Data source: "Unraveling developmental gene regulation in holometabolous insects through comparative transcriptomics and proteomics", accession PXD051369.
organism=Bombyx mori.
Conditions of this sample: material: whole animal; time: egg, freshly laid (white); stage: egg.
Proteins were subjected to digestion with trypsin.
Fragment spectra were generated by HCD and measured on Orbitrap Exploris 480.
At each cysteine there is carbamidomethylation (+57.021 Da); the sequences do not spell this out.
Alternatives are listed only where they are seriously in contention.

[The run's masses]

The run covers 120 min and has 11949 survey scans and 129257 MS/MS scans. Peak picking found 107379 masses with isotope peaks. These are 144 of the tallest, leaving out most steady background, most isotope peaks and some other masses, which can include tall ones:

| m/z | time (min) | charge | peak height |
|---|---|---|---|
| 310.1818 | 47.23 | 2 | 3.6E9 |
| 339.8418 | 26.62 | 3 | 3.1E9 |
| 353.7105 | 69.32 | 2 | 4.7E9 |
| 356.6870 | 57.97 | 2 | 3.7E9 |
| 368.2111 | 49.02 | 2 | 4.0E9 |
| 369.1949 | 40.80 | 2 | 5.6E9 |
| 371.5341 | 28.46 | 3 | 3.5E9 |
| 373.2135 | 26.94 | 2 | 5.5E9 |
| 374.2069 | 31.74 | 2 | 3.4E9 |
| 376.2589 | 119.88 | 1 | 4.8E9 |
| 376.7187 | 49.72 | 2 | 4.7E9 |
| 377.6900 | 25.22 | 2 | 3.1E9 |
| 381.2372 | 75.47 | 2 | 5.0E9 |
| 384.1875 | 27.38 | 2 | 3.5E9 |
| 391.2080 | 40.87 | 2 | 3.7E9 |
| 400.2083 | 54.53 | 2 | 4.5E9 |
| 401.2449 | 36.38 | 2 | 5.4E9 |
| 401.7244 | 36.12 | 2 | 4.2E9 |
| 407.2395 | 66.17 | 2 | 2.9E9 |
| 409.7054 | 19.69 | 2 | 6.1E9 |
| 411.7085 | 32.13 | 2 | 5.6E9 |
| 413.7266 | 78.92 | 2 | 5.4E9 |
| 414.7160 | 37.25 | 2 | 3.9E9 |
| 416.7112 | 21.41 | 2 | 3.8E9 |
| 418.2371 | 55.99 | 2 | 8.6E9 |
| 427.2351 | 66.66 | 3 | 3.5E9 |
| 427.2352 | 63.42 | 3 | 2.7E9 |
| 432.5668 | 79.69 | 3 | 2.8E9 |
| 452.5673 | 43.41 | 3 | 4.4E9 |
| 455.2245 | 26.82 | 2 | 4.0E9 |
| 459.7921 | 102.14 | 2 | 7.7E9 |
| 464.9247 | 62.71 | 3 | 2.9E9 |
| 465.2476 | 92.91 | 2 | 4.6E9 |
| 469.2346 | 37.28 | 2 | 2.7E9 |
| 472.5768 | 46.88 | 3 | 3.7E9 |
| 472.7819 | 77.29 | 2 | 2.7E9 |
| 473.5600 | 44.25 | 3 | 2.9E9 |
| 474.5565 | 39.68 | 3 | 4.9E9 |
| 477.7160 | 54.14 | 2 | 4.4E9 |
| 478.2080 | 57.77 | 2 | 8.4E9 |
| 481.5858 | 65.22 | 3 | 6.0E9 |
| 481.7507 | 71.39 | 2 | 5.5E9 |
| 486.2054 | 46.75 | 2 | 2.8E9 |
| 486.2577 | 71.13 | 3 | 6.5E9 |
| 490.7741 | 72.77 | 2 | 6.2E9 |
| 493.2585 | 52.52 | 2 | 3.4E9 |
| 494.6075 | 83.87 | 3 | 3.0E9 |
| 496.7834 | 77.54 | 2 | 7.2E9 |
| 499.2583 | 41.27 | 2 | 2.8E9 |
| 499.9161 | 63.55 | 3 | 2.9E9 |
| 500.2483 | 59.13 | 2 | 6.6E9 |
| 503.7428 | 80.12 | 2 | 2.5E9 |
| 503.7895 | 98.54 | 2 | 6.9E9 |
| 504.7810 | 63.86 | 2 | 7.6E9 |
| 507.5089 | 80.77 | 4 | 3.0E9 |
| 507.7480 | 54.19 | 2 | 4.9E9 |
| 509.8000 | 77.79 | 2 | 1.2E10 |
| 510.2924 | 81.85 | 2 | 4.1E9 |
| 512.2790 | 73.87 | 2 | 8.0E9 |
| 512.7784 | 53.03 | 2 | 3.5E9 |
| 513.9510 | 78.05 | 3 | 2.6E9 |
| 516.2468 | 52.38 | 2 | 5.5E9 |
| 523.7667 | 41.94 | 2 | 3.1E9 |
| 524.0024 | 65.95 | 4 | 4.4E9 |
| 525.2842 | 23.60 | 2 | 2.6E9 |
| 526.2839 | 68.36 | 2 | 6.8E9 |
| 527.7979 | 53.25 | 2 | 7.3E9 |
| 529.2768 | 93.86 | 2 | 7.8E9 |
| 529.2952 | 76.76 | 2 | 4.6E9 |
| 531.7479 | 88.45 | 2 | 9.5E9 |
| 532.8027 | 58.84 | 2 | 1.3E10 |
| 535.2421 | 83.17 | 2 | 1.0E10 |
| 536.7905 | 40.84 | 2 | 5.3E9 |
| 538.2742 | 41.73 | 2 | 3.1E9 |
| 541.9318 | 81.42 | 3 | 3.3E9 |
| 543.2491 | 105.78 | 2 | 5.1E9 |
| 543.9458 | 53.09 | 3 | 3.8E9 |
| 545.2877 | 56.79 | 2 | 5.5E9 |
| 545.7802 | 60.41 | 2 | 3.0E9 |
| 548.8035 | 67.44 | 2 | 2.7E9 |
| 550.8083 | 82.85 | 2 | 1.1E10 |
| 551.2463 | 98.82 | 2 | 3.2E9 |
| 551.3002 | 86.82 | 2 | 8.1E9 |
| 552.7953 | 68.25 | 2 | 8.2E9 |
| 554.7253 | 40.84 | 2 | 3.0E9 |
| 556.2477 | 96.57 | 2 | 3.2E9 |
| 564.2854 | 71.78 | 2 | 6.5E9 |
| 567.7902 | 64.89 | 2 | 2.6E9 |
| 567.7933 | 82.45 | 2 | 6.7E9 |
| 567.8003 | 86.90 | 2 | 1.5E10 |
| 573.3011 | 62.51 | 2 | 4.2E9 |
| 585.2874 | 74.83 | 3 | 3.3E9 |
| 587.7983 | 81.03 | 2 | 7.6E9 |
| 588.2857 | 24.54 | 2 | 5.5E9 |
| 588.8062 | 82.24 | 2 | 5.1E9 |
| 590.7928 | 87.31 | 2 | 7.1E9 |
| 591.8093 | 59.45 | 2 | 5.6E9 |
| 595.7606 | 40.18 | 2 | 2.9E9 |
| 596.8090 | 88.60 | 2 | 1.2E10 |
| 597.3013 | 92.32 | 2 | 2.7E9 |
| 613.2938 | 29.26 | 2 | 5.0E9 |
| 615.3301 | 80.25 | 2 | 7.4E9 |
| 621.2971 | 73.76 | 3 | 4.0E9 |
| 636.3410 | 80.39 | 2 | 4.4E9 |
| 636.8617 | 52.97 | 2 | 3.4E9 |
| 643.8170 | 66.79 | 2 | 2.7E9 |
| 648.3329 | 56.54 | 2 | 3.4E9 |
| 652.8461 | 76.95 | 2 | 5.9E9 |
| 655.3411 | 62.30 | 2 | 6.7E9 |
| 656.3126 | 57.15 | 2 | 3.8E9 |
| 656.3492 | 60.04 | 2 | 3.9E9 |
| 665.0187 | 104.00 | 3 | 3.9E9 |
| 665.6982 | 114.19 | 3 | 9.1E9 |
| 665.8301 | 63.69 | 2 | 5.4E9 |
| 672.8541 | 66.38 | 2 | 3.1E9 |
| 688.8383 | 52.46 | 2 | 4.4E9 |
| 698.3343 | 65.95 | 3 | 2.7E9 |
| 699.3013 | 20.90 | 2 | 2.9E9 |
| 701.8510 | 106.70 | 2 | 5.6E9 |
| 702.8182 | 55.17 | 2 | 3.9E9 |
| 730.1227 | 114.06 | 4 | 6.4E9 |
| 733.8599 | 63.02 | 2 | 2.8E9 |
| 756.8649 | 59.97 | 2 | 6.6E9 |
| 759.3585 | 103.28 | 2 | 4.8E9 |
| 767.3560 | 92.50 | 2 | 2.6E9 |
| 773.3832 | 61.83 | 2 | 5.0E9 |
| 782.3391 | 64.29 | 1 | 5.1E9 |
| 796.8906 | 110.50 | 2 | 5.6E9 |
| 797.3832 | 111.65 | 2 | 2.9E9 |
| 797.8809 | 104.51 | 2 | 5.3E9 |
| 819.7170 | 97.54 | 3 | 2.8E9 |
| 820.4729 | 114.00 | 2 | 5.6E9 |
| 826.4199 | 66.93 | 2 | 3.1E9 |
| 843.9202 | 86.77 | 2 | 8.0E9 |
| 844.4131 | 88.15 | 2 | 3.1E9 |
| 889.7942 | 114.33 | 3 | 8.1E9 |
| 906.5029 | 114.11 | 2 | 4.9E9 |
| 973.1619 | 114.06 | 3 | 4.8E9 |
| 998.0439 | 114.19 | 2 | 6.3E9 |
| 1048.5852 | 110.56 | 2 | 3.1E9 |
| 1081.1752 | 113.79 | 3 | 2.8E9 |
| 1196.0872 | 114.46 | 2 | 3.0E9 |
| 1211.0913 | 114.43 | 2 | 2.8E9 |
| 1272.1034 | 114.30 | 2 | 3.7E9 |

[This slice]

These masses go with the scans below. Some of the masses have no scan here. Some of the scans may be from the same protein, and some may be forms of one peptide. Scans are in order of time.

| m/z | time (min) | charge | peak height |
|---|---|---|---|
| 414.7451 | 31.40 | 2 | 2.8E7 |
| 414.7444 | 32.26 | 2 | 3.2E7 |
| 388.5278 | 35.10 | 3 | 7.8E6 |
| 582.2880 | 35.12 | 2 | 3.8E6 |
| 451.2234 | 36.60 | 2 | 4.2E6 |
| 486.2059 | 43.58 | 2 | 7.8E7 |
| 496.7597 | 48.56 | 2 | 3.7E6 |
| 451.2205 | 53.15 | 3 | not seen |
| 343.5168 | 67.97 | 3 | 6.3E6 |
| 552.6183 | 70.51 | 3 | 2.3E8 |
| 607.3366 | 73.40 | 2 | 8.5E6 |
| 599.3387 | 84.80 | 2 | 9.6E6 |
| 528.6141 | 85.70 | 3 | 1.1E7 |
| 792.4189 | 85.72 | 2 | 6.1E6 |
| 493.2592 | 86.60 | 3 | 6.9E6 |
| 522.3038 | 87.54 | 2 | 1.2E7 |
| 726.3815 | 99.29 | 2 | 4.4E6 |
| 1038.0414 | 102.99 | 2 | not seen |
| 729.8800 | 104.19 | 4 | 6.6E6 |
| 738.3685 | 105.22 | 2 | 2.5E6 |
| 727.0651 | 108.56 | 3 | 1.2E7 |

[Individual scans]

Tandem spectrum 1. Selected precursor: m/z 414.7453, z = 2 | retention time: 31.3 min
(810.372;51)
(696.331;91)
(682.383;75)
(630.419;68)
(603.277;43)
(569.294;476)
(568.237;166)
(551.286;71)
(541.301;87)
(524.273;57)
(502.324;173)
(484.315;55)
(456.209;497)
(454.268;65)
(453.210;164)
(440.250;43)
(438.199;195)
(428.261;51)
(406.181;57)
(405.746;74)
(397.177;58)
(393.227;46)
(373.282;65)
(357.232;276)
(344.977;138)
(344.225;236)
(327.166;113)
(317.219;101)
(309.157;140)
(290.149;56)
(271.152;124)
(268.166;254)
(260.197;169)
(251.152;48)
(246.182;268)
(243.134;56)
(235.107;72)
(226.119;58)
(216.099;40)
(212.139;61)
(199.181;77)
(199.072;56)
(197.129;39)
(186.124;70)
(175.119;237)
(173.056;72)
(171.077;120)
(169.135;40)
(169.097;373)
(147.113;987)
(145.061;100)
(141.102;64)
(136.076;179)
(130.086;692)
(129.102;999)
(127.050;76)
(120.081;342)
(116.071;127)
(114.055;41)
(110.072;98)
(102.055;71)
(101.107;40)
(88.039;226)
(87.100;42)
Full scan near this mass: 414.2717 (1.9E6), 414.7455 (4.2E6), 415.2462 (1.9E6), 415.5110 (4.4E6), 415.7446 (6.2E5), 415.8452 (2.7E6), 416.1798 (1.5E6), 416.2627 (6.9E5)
Candidate peptides:
1) N(-17.03)TKIELK	tentative
From: Glycine--tRNA ligase (GlyRS, Q04451), if the peptide is right
Fragment annotation: [(101.107, "K immonium"), (102.055, "E immonium"), (129.102, "y(1)-H2O"), (130.086, "y(1)-NH3"), (147.113, "y(1)"), (171.077, "a(2)"), (199.072, "b(2)"), (260.197, "y(2)"), (309.157, "b(3)-H2O"), (327.166, "b(3)"), (357.232, "y(6)-H2O 2+"), (440.250, "b(4)"), (484.315, "y(4)-H2O"), (502.324, "y(4)"), (541.301, "a(5)"), (551.286, "b(5)-H2O"), (569.294, "b(5)"), (630.419, "y(5)"), (682.383, "b(6)")]

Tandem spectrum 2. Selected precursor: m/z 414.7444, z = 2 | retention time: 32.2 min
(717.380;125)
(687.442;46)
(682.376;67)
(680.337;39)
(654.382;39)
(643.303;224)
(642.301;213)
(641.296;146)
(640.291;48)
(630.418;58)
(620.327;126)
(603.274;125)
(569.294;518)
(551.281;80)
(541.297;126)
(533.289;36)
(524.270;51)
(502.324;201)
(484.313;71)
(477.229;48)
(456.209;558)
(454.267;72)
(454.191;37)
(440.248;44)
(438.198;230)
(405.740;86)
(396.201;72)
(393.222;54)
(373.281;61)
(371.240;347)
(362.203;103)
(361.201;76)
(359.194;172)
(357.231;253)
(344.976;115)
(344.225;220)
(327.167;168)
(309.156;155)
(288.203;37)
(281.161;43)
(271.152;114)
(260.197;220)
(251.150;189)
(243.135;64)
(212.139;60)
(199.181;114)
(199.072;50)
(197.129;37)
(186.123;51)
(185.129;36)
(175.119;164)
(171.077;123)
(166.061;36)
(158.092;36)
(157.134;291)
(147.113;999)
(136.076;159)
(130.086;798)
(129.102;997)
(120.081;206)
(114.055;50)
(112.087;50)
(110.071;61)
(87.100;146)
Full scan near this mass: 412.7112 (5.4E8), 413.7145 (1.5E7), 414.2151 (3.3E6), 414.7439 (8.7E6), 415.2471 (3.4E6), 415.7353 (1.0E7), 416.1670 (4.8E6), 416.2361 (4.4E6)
Candidate peptides:
1) N(-17.03)TKIELK	leaning
From: Glycine--tRNA ligase (GlyRS, Q04451), if the peptide is right
Fragment annotation: [(129.102, "y(1)-H2O"), (130.086, "y(1)-NH3"), (147.113, "y(1)"), (171.077, "a(2)"), (199.072, "b(2)"), (260.197, "y(2)"), (309.156, "b(3)-H2O"), (327.167, "b(3)"), (357.231, "y(6)-H2O 2+"), (405.740, "precursor-H2O 2+"), (440.248, "b(4)"), (484.313, "y(4)-H2O"), (502.324, "y(4)"), (541.297, "a(5)"), (551.281, "b(5)-H2O"), (569.294, "b(5)"), (630.418, "y(5)"), (654.382, "a(6)"), (682.376, "b(6)")]

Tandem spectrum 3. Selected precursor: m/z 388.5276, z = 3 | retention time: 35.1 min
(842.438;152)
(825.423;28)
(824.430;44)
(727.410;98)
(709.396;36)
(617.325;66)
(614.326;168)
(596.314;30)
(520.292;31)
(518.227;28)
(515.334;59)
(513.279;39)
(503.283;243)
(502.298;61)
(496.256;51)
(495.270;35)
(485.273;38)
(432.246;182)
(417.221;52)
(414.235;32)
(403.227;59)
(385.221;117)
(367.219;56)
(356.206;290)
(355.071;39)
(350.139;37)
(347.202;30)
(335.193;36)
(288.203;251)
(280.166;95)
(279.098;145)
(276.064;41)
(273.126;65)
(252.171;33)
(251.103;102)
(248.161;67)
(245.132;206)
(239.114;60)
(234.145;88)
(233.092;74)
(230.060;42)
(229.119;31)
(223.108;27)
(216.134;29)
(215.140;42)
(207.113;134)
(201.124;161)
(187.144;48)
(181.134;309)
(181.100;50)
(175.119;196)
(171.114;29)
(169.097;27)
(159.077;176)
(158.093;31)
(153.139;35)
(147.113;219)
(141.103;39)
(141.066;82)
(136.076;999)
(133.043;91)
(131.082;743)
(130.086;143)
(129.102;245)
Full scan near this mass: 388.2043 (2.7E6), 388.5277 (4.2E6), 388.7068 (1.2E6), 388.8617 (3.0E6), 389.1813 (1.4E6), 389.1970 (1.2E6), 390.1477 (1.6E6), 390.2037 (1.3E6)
Candidate peptides:
1) SAYDLTQHTK	confident
From: Glycine--tRNA ligase (GlyRS, Q04451)
Fragment annotation: [(129.102, "y(1)-H2O"), (130.086, "y(1)-NH3"), (131.082, "a(2)"), (136.076, "Y immonium"), (141.066, "b(2)-H2O"), (147.113, "y(1)"), (159.077, "b(2)"), (187.144, "LT-CO internal"), (201.124, "DL-CO internal"), (215.140, "LT internal"), (229.119, "DL internal"), (239.114, "HT internal"), (248.161, "y(2)"), (251.103, "YD-CO internal"), (279.098, "YD internal"), (385.221, "y(3)"), (495.270, "y(4)-H2O"), (496.256, "y(4)-NH3"), (513.279, "y(4)"), (596.314, "y(5)-H2O"), (614.326, "y(5)"), (709.396, "y(6)-H2O"), (727.410, "y(6)"), (824.430, "y(7)-H2O"), (842.438, "y(7)")]

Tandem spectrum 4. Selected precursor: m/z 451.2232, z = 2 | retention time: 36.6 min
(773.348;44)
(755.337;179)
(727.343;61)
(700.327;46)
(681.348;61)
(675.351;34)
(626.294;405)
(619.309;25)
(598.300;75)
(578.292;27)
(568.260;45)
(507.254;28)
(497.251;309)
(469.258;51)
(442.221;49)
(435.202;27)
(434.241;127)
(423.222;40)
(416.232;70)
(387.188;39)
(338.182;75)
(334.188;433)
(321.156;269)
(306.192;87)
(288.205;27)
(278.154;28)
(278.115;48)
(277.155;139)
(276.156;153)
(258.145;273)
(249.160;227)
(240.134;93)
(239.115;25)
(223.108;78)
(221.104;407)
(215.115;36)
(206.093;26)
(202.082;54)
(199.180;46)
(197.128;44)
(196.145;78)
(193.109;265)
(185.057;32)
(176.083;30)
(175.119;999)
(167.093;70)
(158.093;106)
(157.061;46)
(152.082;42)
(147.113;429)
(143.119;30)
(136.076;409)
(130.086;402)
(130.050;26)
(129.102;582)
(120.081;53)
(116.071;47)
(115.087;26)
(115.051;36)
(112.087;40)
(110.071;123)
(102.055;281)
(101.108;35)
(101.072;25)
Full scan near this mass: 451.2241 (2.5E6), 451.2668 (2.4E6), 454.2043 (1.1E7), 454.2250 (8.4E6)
Candidate peptides: none found

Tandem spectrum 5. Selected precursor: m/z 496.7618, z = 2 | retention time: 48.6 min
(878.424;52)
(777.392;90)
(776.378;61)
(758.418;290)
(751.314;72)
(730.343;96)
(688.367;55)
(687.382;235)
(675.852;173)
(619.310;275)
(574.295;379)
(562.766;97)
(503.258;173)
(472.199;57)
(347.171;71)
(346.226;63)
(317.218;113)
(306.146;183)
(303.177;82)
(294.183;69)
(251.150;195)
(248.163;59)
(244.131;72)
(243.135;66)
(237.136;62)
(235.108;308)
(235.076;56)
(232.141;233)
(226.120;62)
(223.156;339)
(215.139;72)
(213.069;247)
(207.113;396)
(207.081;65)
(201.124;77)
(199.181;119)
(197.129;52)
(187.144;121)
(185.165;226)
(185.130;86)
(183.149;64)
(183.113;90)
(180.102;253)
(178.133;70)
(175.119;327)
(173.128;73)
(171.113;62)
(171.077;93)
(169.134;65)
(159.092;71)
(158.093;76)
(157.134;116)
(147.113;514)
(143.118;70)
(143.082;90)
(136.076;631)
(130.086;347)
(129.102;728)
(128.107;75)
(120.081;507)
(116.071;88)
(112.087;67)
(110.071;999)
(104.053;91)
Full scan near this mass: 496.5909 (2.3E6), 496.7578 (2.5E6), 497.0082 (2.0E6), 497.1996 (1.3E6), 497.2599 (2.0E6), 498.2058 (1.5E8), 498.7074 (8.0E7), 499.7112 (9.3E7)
Candidate peptides:
1) AYALAAEAGR	confident
From: Protein PTCD3 homolog, mitochondrial (A0A8R1WHP3)
Fragment annotation: [(112.087, "R-NH3 immonium"), (136.076, "Y immonium"), (158.093, "y(1)-NH3"), (175.119, "y(1)"), (207.113, "a(2)"), (232.141, "y(2)"), (235.108, "b(2)"), (303.177, "y(3)"), (306.146, "b(3)"), (503.258, "y(5)"), (574.295, "y(6)"), (687.382, "y(7)"), (758.418, "y(8)")]

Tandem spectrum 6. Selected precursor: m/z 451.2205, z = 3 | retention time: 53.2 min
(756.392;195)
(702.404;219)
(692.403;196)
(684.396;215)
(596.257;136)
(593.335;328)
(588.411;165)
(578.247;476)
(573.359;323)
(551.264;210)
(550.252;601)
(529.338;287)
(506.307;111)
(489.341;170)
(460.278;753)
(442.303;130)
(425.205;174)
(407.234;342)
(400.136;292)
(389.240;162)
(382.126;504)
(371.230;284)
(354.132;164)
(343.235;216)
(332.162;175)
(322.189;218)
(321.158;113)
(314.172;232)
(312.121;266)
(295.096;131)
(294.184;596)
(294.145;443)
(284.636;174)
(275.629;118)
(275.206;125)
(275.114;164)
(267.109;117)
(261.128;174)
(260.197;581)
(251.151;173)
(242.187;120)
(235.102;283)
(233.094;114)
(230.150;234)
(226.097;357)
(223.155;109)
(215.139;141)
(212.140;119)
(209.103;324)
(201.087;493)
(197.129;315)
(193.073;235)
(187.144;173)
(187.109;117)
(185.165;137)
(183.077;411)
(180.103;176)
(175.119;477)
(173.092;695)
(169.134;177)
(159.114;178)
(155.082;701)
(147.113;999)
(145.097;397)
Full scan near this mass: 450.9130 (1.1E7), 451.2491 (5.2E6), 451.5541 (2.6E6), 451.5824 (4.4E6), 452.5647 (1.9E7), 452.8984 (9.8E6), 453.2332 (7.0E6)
Candidate peptides: unknown

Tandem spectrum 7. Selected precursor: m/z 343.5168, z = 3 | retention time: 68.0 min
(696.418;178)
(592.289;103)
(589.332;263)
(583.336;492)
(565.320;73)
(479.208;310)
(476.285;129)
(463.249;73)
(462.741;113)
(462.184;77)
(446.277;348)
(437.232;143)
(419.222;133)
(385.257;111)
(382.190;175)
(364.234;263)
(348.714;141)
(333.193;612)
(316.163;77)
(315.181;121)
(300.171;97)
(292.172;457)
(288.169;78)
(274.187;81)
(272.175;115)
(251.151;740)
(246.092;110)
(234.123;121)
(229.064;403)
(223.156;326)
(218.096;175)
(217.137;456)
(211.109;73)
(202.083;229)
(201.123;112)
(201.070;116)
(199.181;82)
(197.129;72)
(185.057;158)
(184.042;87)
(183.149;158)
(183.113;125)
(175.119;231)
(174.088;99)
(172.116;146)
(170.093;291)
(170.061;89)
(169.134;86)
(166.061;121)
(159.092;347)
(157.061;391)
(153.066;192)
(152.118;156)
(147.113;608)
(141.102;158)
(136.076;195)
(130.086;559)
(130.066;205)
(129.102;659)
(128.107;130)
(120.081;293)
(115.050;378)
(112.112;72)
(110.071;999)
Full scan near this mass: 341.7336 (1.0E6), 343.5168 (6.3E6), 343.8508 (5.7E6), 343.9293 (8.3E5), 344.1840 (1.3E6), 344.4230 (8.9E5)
Candidate peptides:
1) SNMIHLWK	confident
From: Glycine--tRNA ligase (GlyRS, Q04451)
Fragment annotation: [(110.071, "H immonium"), (129.102, "y(1)-H2O"), (130.086, "y(1)-NH3"), (147.113, "y(1)"), (159.092, "W immonium"), (174.088, "a(2)"), (185.057, "b(2)-NH3"), (202.083, "b(2)"), (292.172, "y(4) 2+"), (315.181, "y(2)-H2O"), (316.163, "y(2)-NH3"), (333.193, "y(2)"), (348.714, "y(5) 2+"), (364.234, "IHL internal"), (382.190, "MIH internal"), (437.232, "HLW internal"), (446.277, "y(3)"), (462.741, "y(7)-NH3 2+"), (583.336, "y(4)"), (696.418, "y(5)")]

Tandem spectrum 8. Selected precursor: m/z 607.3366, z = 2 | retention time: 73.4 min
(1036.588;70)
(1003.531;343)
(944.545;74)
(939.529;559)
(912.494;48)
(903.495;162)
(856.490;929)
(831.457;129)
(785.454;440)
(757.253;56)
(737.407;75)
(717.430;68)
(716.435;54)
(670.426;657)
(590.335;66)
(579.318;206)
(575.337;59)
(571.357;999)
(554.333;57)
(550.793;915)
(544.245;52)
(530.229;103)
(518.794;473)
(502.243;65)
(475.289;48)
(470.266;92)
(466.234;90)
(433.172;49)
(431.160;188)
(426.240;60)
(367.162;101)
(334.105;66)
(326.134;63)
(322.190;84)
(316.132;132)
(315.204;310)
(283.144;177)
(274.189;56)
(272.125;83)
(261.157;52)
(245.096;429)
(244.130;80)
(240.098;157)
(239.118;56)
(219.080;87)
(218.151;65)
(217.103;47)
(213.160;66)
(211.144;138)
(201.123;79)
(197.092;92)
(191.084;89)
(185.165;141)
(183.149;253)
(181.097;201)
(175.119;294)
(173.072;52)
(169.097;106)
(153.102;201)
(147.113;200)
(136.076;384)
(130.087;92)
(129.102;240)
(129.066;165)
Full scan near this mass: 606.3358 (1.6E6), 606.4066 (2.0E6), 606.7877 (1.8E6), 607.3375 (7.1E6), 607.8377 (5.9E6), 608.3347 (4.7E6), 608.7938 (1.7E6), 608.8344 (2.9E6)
Candidate peptides:
1) LPM(+15.99)ADVPTVVR	confident
From: Glycine--tRNA ligase (GlyRS, Q04451)
Fragment annotation: [(175.119, "y(1)"), (183.149, "a(2)"), (191.084, "M(+15.99)A-CO internal"), (201.123, "TV internal"), (211.144, "b(2)"), (217.103, "PM(+15.99)-CO internal"), (219.080, "M(+15.99)A internal"), (245.096, "PM(+15.99) internal"), (274.189, "y(2)"), (316.132, "PM(+15.99)A internal"), (334.105, "M(+15.99)AD internal"), (431.160, "PM(+15.99)AD internal"), (518.794, "y(10)-CH4SO 2+"), (530.229, "PM(+15.99)ADV internal"), (544.245, "b(5)"), (550.793, "y(10) 2+"), (554.333, "y(5)-NH3"), (571.357, "y(5)"), (575.337, "precursor-CH4SO 2+"), (579.318, "b(6)-CH4SO"), (670.426, "y(6)"), (785.454, "y(7)"), (856.490, "y(8)"), (939.529, "y(9)-CH4SO"), (1003.531, "y(9)")]

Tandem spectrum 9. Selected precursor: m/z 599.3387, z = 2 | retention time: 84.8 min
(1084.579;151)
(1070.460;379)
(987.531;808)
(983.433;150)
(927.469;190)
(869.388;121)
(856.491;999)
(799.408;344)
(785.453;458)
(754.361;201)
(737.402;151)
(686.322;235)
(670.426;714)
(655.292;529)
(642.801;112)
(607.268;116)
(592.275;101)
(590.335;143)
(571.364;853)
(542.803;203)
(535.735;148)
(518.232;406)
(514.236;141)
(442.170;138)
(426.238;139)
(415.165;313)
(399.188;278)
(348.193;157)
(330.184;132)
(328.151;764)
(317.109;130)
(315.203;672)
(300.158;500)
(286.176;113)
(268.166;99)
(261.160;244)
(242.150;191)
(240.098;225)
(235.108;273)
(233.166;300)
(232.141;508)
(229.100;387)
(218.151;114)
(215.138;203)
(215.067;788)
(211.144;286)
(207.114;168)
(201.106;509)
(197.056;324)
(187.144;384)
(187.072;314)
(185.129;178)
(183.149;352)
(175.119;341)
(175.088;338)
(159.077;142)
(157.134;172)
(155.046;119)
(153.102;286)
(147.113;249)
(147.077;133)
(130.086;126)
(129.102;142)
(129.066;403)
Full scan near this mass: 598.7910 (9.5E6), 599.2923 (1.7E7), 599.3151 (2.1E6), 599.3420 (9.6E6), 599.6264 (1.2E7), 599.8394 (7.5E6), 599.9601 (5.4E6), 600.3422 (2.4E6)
Relative to scan 8, the neutral mass is about 16.00 Da lighter. Shared peaks include that scan's b(2), y(1), y(6), y(7) and y(8). Shifted by that mass: scan 8's y(9) to 987.531.
Candidate peptides:
1) LPMADVPTVVR	confident
From: Glycine--tRNA ligase (GlyRS, Q04451)
Fragment annotation: [(175.119, "y(1)"), (183.149, "a(2)"), (211.144, "b(2)"), (415.165, "PMAD internal"), (514.236, "PMADV internal"), (590.335, "precursor-H2O 2+"), (670.426, "y(6)"), (785.453, "y(7)"), (856.491, "y(8)"), (987.531, "y(9)"), (1084.579, "y(10)")]

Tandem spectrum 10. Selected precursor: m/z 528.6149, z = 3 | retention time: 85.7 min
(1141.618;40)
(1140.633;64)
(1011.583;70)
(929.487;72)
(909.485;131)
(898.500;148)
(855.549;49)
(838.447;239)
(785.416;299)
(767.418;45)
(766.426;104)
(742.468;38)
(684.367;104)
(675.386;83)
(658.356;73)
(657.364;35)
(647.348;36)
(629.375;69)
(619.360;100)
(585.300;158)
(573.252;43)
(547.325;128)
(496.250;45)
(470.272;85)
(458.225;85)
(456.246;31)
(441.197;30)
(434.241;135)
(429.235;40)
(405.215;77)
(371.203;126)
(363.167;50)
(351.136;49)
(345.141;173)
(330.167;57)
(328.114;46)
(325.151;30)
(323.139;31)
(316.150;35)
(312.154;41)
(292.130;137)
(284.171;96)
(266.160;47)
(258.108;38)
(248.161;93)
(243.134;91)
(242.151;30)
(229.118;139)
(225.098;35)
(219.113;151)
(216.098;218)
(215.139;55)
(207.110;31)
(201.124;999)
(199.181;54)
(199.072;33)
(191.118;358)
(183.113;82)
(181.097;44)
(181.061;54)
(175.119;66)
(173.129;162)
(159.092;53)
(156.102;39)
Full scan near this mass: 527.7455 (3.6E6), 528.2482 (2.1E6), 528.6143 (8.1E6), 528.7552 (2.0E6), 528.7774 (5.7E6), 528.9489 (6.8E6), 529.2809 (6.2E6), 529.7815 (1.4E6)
Candidate peptides:
1) DLSQELITVDVSHK	confident
From: Glycine--tRNA ligase (GlyRS, Q04451)
Fragment annotation: [(201.124, "a(2)"), (229.118, "b(2)"), (266.160, "y(2)-H2O"), (284.171, "y(2)"), (316.150, "b(3)"), (345.141, "SQE internal"), (371.203, "y(3)"), (429.235, "ITVD internal"), (458.225, "LSQE internal"), (470.272, "y(4)"), (573.252, "b(5)"), (585.300, "y(5)"), (684.367, "y(6)"), (785.416, "y(7)"), (898.500, "y(8)"), (1011.583, "y(9)"), (1140.633, "y(10)")]

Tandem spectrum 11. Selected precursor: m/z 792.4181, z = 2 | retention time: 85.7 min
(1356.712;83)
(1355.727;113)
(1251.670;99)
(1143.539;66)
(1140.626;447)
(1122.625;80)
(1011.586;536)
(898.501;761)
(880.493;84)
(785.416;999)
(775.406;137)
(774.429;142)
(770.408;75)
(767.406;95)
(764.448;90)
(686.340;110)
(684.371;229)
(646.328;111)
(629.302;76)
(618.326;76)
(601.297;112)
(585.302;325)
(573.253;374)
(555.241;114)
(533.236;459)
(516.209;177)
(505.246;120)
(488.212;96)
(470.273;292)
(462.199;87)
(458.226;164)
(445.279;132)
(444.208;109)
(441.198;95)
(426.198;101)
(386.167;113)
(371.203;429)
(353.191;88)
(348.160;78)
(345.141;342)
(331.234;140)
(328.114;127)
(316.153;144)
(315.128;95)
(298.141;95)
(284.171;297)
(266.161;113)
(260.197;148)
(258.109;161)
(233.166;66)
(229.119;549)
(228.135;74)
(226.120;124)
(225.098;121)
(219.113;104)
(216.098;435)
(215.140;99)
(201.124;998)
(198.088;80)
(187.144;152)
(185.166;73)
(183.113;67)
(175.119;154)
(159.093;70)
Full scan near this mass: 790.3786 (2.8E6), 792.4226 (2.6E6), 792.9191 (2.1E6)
The same neutral mass as scan 10, at another charge and at about the same time. Shared peaks include scan 10's y(3), y(4), y(5), y(6), y(7), y(8), y(9) and y(10).
Candidate peptides:
1) DLSQELITVDVSHK	confident
From: Glycine--tRNA ligase (GlyRS, Q04451)
Fragment annotation: [(187.144, "IT-CO internal"), (198.088, "SQ-H2O internal"), (201.124, "a(2)"), (215.140, "IT internal"), (216.098, "SQ internal"), (225.098, "SH internal"), (229.119, "b(2)"), (258.109, "QE internal"), (266.161, "y(2)-H2O"), (284.171, "y(2)"), (298.141, "b(3)-H2O"), (316.153, "b(3)"), (345.141, "SQE internal"), (353.191, "y(3)-H2O"), (371.203, "y(3)"), (426.198, "b(4)-H2O"), (444.208, "b(4)"), (458.226, "LSQE internal"), (470.273, "y(4)"), (555.241, "b(5)-H2O"), (573.253, "b(5)"), (585.302, "y(5)"), (684.371, "y(6)"), (686.340, "b(6)"), (767.406, "y(7)-H2O"), (785.416, "y(7)"), (880.493, "y(8)-H2O"), (898.501, "y(8)"), (1011.586, "y(9)"), (1122.625, "y(10)-H2O"), (1140.626, "y(10)"), (1251.670, "y(11)-NH3"), (1355.727, "y(12)")]

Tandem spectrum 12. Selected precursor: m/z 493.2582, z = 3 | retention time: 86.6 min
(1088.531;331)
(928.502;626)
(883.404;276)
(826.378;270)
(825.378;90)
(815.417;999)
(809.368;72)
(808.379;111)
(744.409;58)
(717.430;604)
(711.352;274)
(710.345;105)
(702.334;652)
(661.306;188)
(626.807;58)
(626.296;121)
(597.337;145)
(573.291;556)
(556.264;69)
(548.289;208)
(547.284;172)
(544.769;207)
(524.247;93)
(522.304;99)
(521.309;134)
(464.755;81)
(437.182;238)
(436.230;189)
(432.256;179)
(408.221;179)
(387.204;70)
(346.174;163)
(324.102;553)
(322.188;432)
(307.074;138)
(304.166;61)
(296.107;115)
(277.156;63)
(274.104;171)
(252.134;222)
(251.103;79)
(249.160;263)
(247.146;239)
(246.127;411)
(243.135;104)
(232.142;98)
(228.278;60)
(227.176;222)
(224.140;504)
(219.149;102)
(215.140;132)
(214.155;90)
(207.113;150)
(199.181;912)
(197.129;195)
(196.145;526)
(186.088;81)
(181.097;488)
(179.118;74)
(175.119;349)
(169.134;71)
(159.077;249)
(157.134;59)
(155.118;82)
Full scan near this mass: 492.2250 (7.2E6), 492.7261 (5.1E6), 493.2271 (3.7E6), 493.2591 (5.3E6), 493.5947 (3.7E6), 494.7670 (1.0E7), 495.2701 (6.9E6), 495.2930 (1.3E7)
Candidate peptides:
1) ILYCILEHNFR	confident
From: Glycine--tRNA ligase (GlyRS, Q04451)
Fragment annotation: [(175.119, "y(1)"), (199.181, "a(2)"), (227.176, "b(2)"), (322.188, "y(2)"), (387.204, "CIL internal"), (436.230, "y(3)"), (464.755, "y(7) 2+"), (544.769, "y(8) 2+"), (556.264, "y(4)-NH3"), (573.291, "y(4)"), (626.296, "y(9) 2+"), (702.334, "y(5)"), (815.417, "y(6)"), (928.502, "y(7)"), (1088.531, "y(8)")]

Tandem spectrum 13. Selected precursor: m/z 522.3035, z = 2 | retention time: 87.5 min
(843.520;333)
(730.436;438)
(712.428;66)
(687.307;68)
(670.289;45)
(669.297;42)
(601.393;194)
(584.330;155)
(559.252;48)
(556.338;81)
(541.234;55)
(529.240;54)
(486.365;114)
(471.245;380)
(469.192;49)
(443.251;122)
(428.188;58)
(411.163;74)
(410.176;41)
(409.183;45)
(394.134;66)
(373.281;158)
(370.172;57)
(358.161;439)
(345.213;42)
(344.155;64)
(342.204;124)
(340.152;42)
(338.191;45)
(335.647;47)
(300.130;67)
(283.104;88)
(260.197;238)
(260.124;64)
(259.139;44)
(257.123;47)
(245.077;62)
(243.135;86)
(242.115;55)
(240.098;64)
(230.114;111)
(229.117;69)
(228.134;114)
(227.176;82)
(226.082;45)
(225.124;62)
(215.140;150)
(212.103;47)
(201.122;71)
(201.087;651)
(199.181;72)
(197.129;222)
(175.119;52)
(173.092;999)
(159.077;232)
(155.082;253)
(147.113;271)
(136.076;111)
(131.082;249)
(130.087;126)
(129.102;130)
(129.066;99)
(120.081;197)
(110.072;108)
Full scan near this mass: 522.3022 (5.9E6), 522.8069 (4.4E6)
Candidate peptides:
1) AEIEDILIK	confident
From: Glycine--tRNA ligase (GlyRS, Q04451)
Fragment annotation: [(129.102, "y(1)-H2O"), (130.087, "y(1)-NH3"), (147.113, "y(1)"), (173.092, "a(2)"), (199.181, "IL-CO internal"), (201.087, "b(2)"), (201.122, "DI-CO internal"), (215.140, "EI-CO internal"), (225.124, "EI-H2O internal"), (227.176, "IL internal"), (229.117, "DI internal"), (243.135, "EI internal"), (245.077, "ED internal"), (260.197, "y(2)"), (340.152, "IED-H2O internal"), (342.204, "DIL internal"), (358.161, "IED internal"), (373.281, "y(3)"), (471.245, "IEDI internal"), (486.365, "y(4)"), (601.393, "y(5)"), (712.428, "y(6)-H2O"), (730.436, "y(6)"), (843.520, "y(7)")]

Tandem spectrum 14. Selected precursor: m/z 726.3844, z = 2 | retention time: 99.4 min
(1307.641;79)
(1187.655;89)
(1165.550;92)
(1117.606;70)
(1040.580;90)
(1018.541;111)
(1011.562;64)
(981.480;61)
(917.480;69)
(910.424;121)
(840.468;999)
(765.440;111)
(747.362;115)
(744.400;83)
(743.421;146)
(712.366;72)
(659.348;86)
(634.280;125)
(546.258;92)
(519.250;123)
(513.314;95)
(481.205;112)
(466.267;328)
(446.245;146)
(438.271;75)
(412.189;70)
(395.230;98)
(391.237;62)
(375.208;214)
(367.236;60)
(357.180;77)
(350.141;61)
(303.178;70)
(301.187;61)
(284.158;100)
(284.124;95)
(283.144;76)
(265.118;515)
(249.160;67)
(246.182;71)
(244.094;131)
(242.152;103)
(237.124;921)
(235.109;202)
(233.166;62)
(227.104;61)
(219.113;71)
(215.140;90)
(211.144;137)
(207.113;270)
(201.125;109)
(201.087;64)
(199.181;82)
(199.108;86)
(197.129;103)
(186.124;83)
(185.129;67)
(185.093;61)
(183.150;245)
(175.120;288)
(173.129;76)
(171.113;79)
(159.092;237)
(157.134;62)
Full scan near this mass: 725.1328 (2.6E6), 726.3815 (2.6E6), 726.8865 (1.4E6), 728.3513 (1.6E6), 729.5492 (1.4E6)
Candidate peptides:
1) TYFSLPPTVAPMK	confident
From: Glycine--tRNA ligase (GlyRS, Q04451)
Fragment annotation: [(237.124, "a(2)"), (265.118, "b(2)"), (375.208, "y(3)"), (395.230, "SLPP internal"), (412.189, "b(3)"), (446.245, "y(4)"), (466.267, "PPTVA internal"), (743.421, "y(7)"), (840.468, "y(8)"), (1040.580, "y(10)"), (1187.655, "y(11)")]

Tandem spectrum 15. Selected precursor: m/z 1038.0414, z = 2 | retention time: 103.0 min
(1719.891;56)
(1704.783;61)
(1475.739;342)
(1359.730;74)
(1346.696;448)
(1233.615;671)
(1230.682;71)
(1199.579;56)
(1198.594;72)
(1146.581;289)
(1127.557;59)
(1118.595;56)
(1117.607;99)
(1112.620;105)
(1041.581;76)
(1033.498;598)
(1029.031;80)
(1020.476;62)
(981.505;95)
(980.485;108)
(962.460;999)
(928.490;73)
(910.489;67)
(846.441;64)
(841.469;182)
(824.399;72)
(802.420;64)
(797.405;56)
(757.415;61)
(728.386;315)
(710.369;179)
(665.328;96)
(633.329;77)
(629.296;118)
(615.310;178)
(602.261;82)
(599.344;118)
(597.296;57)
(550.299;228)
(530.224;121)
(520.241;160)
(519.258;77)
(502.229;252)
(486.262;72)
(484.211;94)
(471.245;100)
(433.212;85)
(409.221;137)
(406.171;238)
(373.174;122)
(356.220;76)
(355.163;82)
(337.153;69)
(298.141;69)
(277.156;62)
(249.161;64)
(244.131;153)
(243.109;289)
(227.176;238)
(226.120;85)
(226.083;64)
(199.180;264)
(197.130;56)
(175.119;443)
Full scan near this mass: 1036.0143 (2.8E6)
Candidate peptides:
1) ILEDKELSLAPAEDLFDR as its M+1 isotope	confident
From: Glycine--tRNA ligase (GlyRS, Q04451)
Fragment annotation: [(175.119, "y(1)"), (199.180, "a(2)"), (227.176, "b(2)"), (244.131, "DK internal"), (298.141, "PAE internal"), (355.163, "EDK-H2O internal"), (356.220, "b(3)"), (373.174, "EDK internal"), (471.245, "b(4)"), (550.299, "y(4)"), (599.344, "b(5)"), (665.328, "y(5)"), (710.369, "b(6)-H2O"), (728.386, "b(6)"), (802.420, "y(14) 2+"), (841.469, "b(7)"), (910.489, "b(8)-H2O"), (962.460, "y(8)"), (1029.031, "precursor-NH3 2+"), (1033.498, "y(9)"), (1041.581, "b(9)"), (1112.620, "b(10)"), (1146.581, "y(10)"), (1233.615, "y(11)"), (1346.696, "y(12)"), (1475.739, "y(13)")]

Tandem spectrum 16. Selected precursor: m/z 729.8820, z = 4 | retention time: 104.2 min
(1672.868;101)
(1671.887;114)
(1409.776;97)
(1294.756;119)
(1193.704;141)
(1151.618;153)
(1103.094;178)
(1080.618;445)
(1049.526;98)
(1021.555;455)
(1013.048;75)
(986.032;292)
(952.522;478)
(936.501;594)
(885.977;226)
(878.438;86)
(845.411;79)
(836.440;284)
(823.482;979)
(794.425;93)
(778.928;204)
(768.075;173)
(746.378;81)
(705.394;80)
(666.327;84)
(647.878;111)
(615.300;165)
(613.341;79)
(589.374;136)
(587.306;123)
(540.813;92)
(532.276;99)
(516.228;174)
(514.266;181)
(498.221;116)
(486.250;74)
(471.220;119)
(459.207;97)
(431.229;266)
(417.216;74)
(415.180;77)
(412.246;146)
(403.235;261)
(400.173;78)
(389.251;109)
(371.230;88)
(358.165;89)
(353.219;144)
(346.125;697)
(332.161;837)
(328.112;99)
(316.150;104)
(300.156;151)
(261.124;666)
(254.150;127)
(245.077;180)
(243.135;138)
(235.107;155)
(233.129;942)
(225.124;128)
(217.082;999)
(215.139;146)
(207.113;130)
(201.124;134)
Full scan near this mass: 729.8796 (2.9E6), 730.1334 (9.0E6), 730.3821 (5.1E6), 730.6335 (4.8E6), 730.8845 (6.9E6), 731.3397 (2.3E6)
Candidate peptides:
1) TDELGVPYAVTVDFDTIKEPHTVTLR	confident
From: Glycine--tRNA ligase (GlyRS, Q04451)
Fragment annotation: [(201.124, "VT internal"), (207.113, "YA-CO internal"), (215.139, "TI internal"), (217.082, "b(2)"), (225.124, "EL-H2O internal"), (233.129, "PY-CO internal"), (235.107, "YA internal"), (243.135, "EL internal"), (245.077, "DE internal"), (254.150, "GVP internal"), (261.124, "PY internal"), (300.156, "ELG internal"), (316.150, "TVD internal"), (328.112, "b(3)-H2O"), (332.161, "PYA internal"), (346.125, "b(3)"), (353.219, "IKE-H2O internal"), (358.165, "DEL internal"), (371.230, "IKE internal"), (389.251, "y(3)"), (403.235, "y(7)-H2O 2+"), (412.246, "y(7) 2+"), (417.216, "GVPY internal"), (431.229, "VPYA internal"), (459.207, "b(4)"), (498.221, "b(5)-H2O"), (516.228, "b(5)"), (532.276, "PYAVT internal"), (540.813, "y(9) 2+"), (587.306, "a(6)"), (589.374, "y(5)"), (615.300, "b(6)"), (647.878, "y(11) 2+"), (705.394, "y(12) 2+"), (768.075, "y(20) 3+"), (778.928, "y(13) 2+"), (823.482, "y(7)"), (836.440, "y(14) 2+"), (885.977, "y(15) 2+"), (936.501, "y(16) 2+"), (952.522, "y(8)"), (986.032, "y(17) 2+"), (1013.048, "y(18)-NH3 2+"), (1021.555, "y(18) 2+"), (1080.618, "y(9)"), (1103.094, "y(19) 2+"), (1151.618, "y(20) 2+"), (1193.704, "y(10)"), (1294.756, "y(11)"), (1409.776, "y(12)"), (1671.887, "y(14)")]

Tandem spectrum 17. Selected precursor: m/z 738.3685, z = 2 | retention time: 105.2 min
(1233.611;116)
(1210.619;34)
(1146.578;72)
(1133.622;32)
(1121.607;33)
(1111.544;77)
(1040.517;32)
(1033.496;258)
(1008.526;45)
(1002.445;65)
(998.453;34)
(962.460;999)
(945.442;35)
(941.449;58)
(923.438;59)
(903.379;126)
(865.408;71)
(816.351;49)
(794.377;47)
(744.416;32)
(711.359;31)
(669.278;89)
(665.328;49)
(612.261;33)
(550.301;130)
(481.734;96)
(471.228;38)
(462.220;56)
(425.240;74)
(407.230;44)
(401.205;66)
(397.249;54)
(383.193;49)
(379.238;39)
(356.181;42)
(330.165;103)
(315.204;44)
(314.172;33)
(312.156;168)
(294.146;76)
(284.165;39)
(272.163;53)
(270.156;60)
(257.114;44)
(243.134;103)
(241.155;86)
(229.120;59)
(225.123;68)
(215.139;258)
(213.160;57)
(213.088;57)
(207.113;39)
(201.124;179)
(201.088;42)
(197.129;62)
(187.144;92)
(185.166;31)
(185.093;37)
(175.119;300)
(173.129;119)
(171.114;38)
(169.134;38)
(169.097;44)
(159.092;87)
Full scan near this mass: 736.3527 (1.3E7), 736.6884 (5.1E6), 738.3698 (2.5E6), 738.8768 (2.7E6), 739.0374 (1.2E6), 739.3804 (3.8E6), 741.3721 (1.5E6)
Candidate peptides:
1) ELSLAPAEDLFDR	fairly confident
From: Glycine--tRNA ligase (GlyRS, Q04451)
Fragment annotation: [(169.097, "AP internal"), (173.129, "LS-CO internal"), (175.119, "y(1)"), (201.088, "AE internal"), (201.124, "LS internal"), (215.139, "a(2)"), (225.123, "b(2)-H2O"), (229.120, "DL internal"), (243.134, "b(2)"), (272.163, "SLA internal"), (312.156, "b(3)-H2O"), (330.165, "b(3)"), (425.240, "b(4)-H2O"), (481.734, "y(8) 2+"), (550.301, "y(4)"), (665.328, "y(5)"), (794.377, "y(6)"), (865.408, "y(7)"), (945.442, "y(8)-NH3"), (962.460, "y(8)"), (1033.496, "y(9)"), (1146.578, "y(10)"), (1233.611, "y(11)")]

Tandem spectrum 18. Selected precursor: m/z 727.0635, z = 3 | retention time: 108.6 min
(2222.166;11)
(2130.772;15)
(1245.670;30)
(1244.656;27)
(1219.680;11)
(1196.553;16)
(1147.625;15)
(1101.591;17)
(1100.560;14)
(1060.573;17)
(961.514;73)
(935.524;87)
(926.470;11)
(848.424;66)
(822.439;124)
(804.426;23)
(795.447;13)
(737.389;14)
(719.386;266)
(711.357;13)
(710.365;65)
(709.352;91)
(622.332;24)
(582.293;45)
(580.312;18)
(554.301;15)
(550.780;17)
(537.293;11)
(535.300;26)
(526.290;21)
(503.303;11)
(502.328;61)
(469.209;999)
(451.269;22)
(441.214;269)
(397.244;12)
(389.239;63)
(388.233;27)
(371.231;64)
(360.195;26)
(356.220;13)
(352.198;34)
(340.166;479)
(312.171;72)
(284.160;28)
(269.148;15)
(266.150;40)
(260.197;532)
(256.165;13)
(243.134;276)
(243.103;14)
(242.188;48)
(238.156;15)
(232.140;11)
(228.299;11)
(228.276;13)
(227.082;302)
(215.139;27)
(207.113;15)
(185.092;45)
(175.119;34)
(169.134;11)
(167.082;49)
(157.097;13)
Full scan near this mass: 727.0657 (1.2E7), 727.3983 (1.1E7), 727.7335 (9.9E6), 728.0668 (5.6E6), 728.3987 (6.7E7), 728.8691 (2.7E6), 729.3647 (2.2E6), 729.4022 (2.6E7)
Candidate peptides:
1) TIHVEEIIPSVIEPSFGVGR	confident
From: Glycine--tRNA ligase (GlyRS, Q04451)
Fragment annotation: [(175.119, "y(1)"), (215.139, "b(2)"), (232.140, "y(2)"), (266.150, "PSV-H2O internal"), (284.160, "PSV internal"), (352.198, "b(3)"), (356.220, "EII internal"), (360.195, "y(7) 2+"), (388.233, "y(4)"), (397.244, "IPSV internal"), (451.269, "b(4)"), (526.290, "PSVIE internal"), (535.300, "y(5)"), (580.312, "b(5)"), (622.332, "y(6)"), (709.352, "b(6)"), (719.386, "y(7)"), (804.426, "b(7)-H2O"), (822.439, "b(7)"), (848.424, "y(8)"), (935.524, "b(8)"), (961.514, "y(9)"), (1060.573, "y(10)"), (1101.591, "b(10)-H2O"), (1147.625, "y(11)"), (1244.656, "y(12)"), (1245.670, "y(12) isotope")]

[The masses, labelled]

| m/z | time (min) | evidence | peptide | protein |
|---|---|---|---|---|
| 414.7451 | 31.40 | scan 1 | N(-17.03)TKIELK (uncertain) | GlyRS, if the peptide is right |
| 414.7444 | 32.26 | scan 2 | N(-17.03)TKIELK (uncertain) | GlyRS, if the peptide is right |
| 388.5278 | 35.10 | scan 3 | SAYDLTQHTK | GlyRS |
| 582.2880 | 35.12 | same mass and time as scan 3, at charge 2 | SAYDLTQHTK | GlyRS |
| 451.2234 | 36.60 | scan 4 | unknown | - |
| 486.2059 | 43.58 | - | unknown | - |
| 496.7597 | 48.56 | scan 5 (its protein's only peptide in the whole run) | AYALAAEAGR | Protein PTCD3 homolog, mitochondrial (A0A8R1WHP3) (rests on one peptide) |
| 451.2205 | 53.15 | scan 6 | unknown | - |
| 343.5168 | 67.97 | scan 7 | SNMIHLWK | GlyRS |
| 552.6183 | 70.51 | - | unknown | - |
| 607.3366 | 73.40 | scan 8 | LPM(+15.99)ADVPTVVR | GlyRS |
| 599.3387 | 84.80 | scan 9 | LPMADVPTVVR | GlyRS |
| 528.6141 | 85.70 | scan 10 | DLSQELITVDVSHK | GlyRS |
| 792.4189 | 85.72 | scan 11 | DLSQELITVDVSHK | GlyRS |
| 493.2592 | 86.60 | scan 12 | ILYCILEHNFR | GlyRS |
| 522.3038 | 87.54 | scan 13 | AEIEDILIK | GlyRS |
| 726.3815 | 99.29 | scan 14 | TYFSLPPTVAPMK | GlyRS |
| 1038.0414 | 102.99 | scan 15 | ILEDKELSLAPAEDLFDR as its M+1 isotope | GlyRS |
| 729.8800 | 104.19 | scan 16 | TDELGVPYAVTVDFDTIKEPHTVTLR | GlyRS |
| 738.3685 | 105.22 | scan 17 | ELSLAPAEDLFDR | GlyRS |
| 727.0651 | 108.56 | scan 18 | TIHVEEIIPSVIEPSFGVGR | GlyRS |

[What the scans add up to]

- Scans 3, 7, 8, 9, 10, 11, 12, 13, 14, 15, 16, 17 and 18: 11 peptides of Glycine--tRNA ligase (GlyRS, Q04451). These scans cover residues 102-119, 157-164, 235-243, 461-470, 560-590, 599-611, 629-642, 657-682 and 692-702 of its 732 residues. Scans 1 and 2 may belong here too.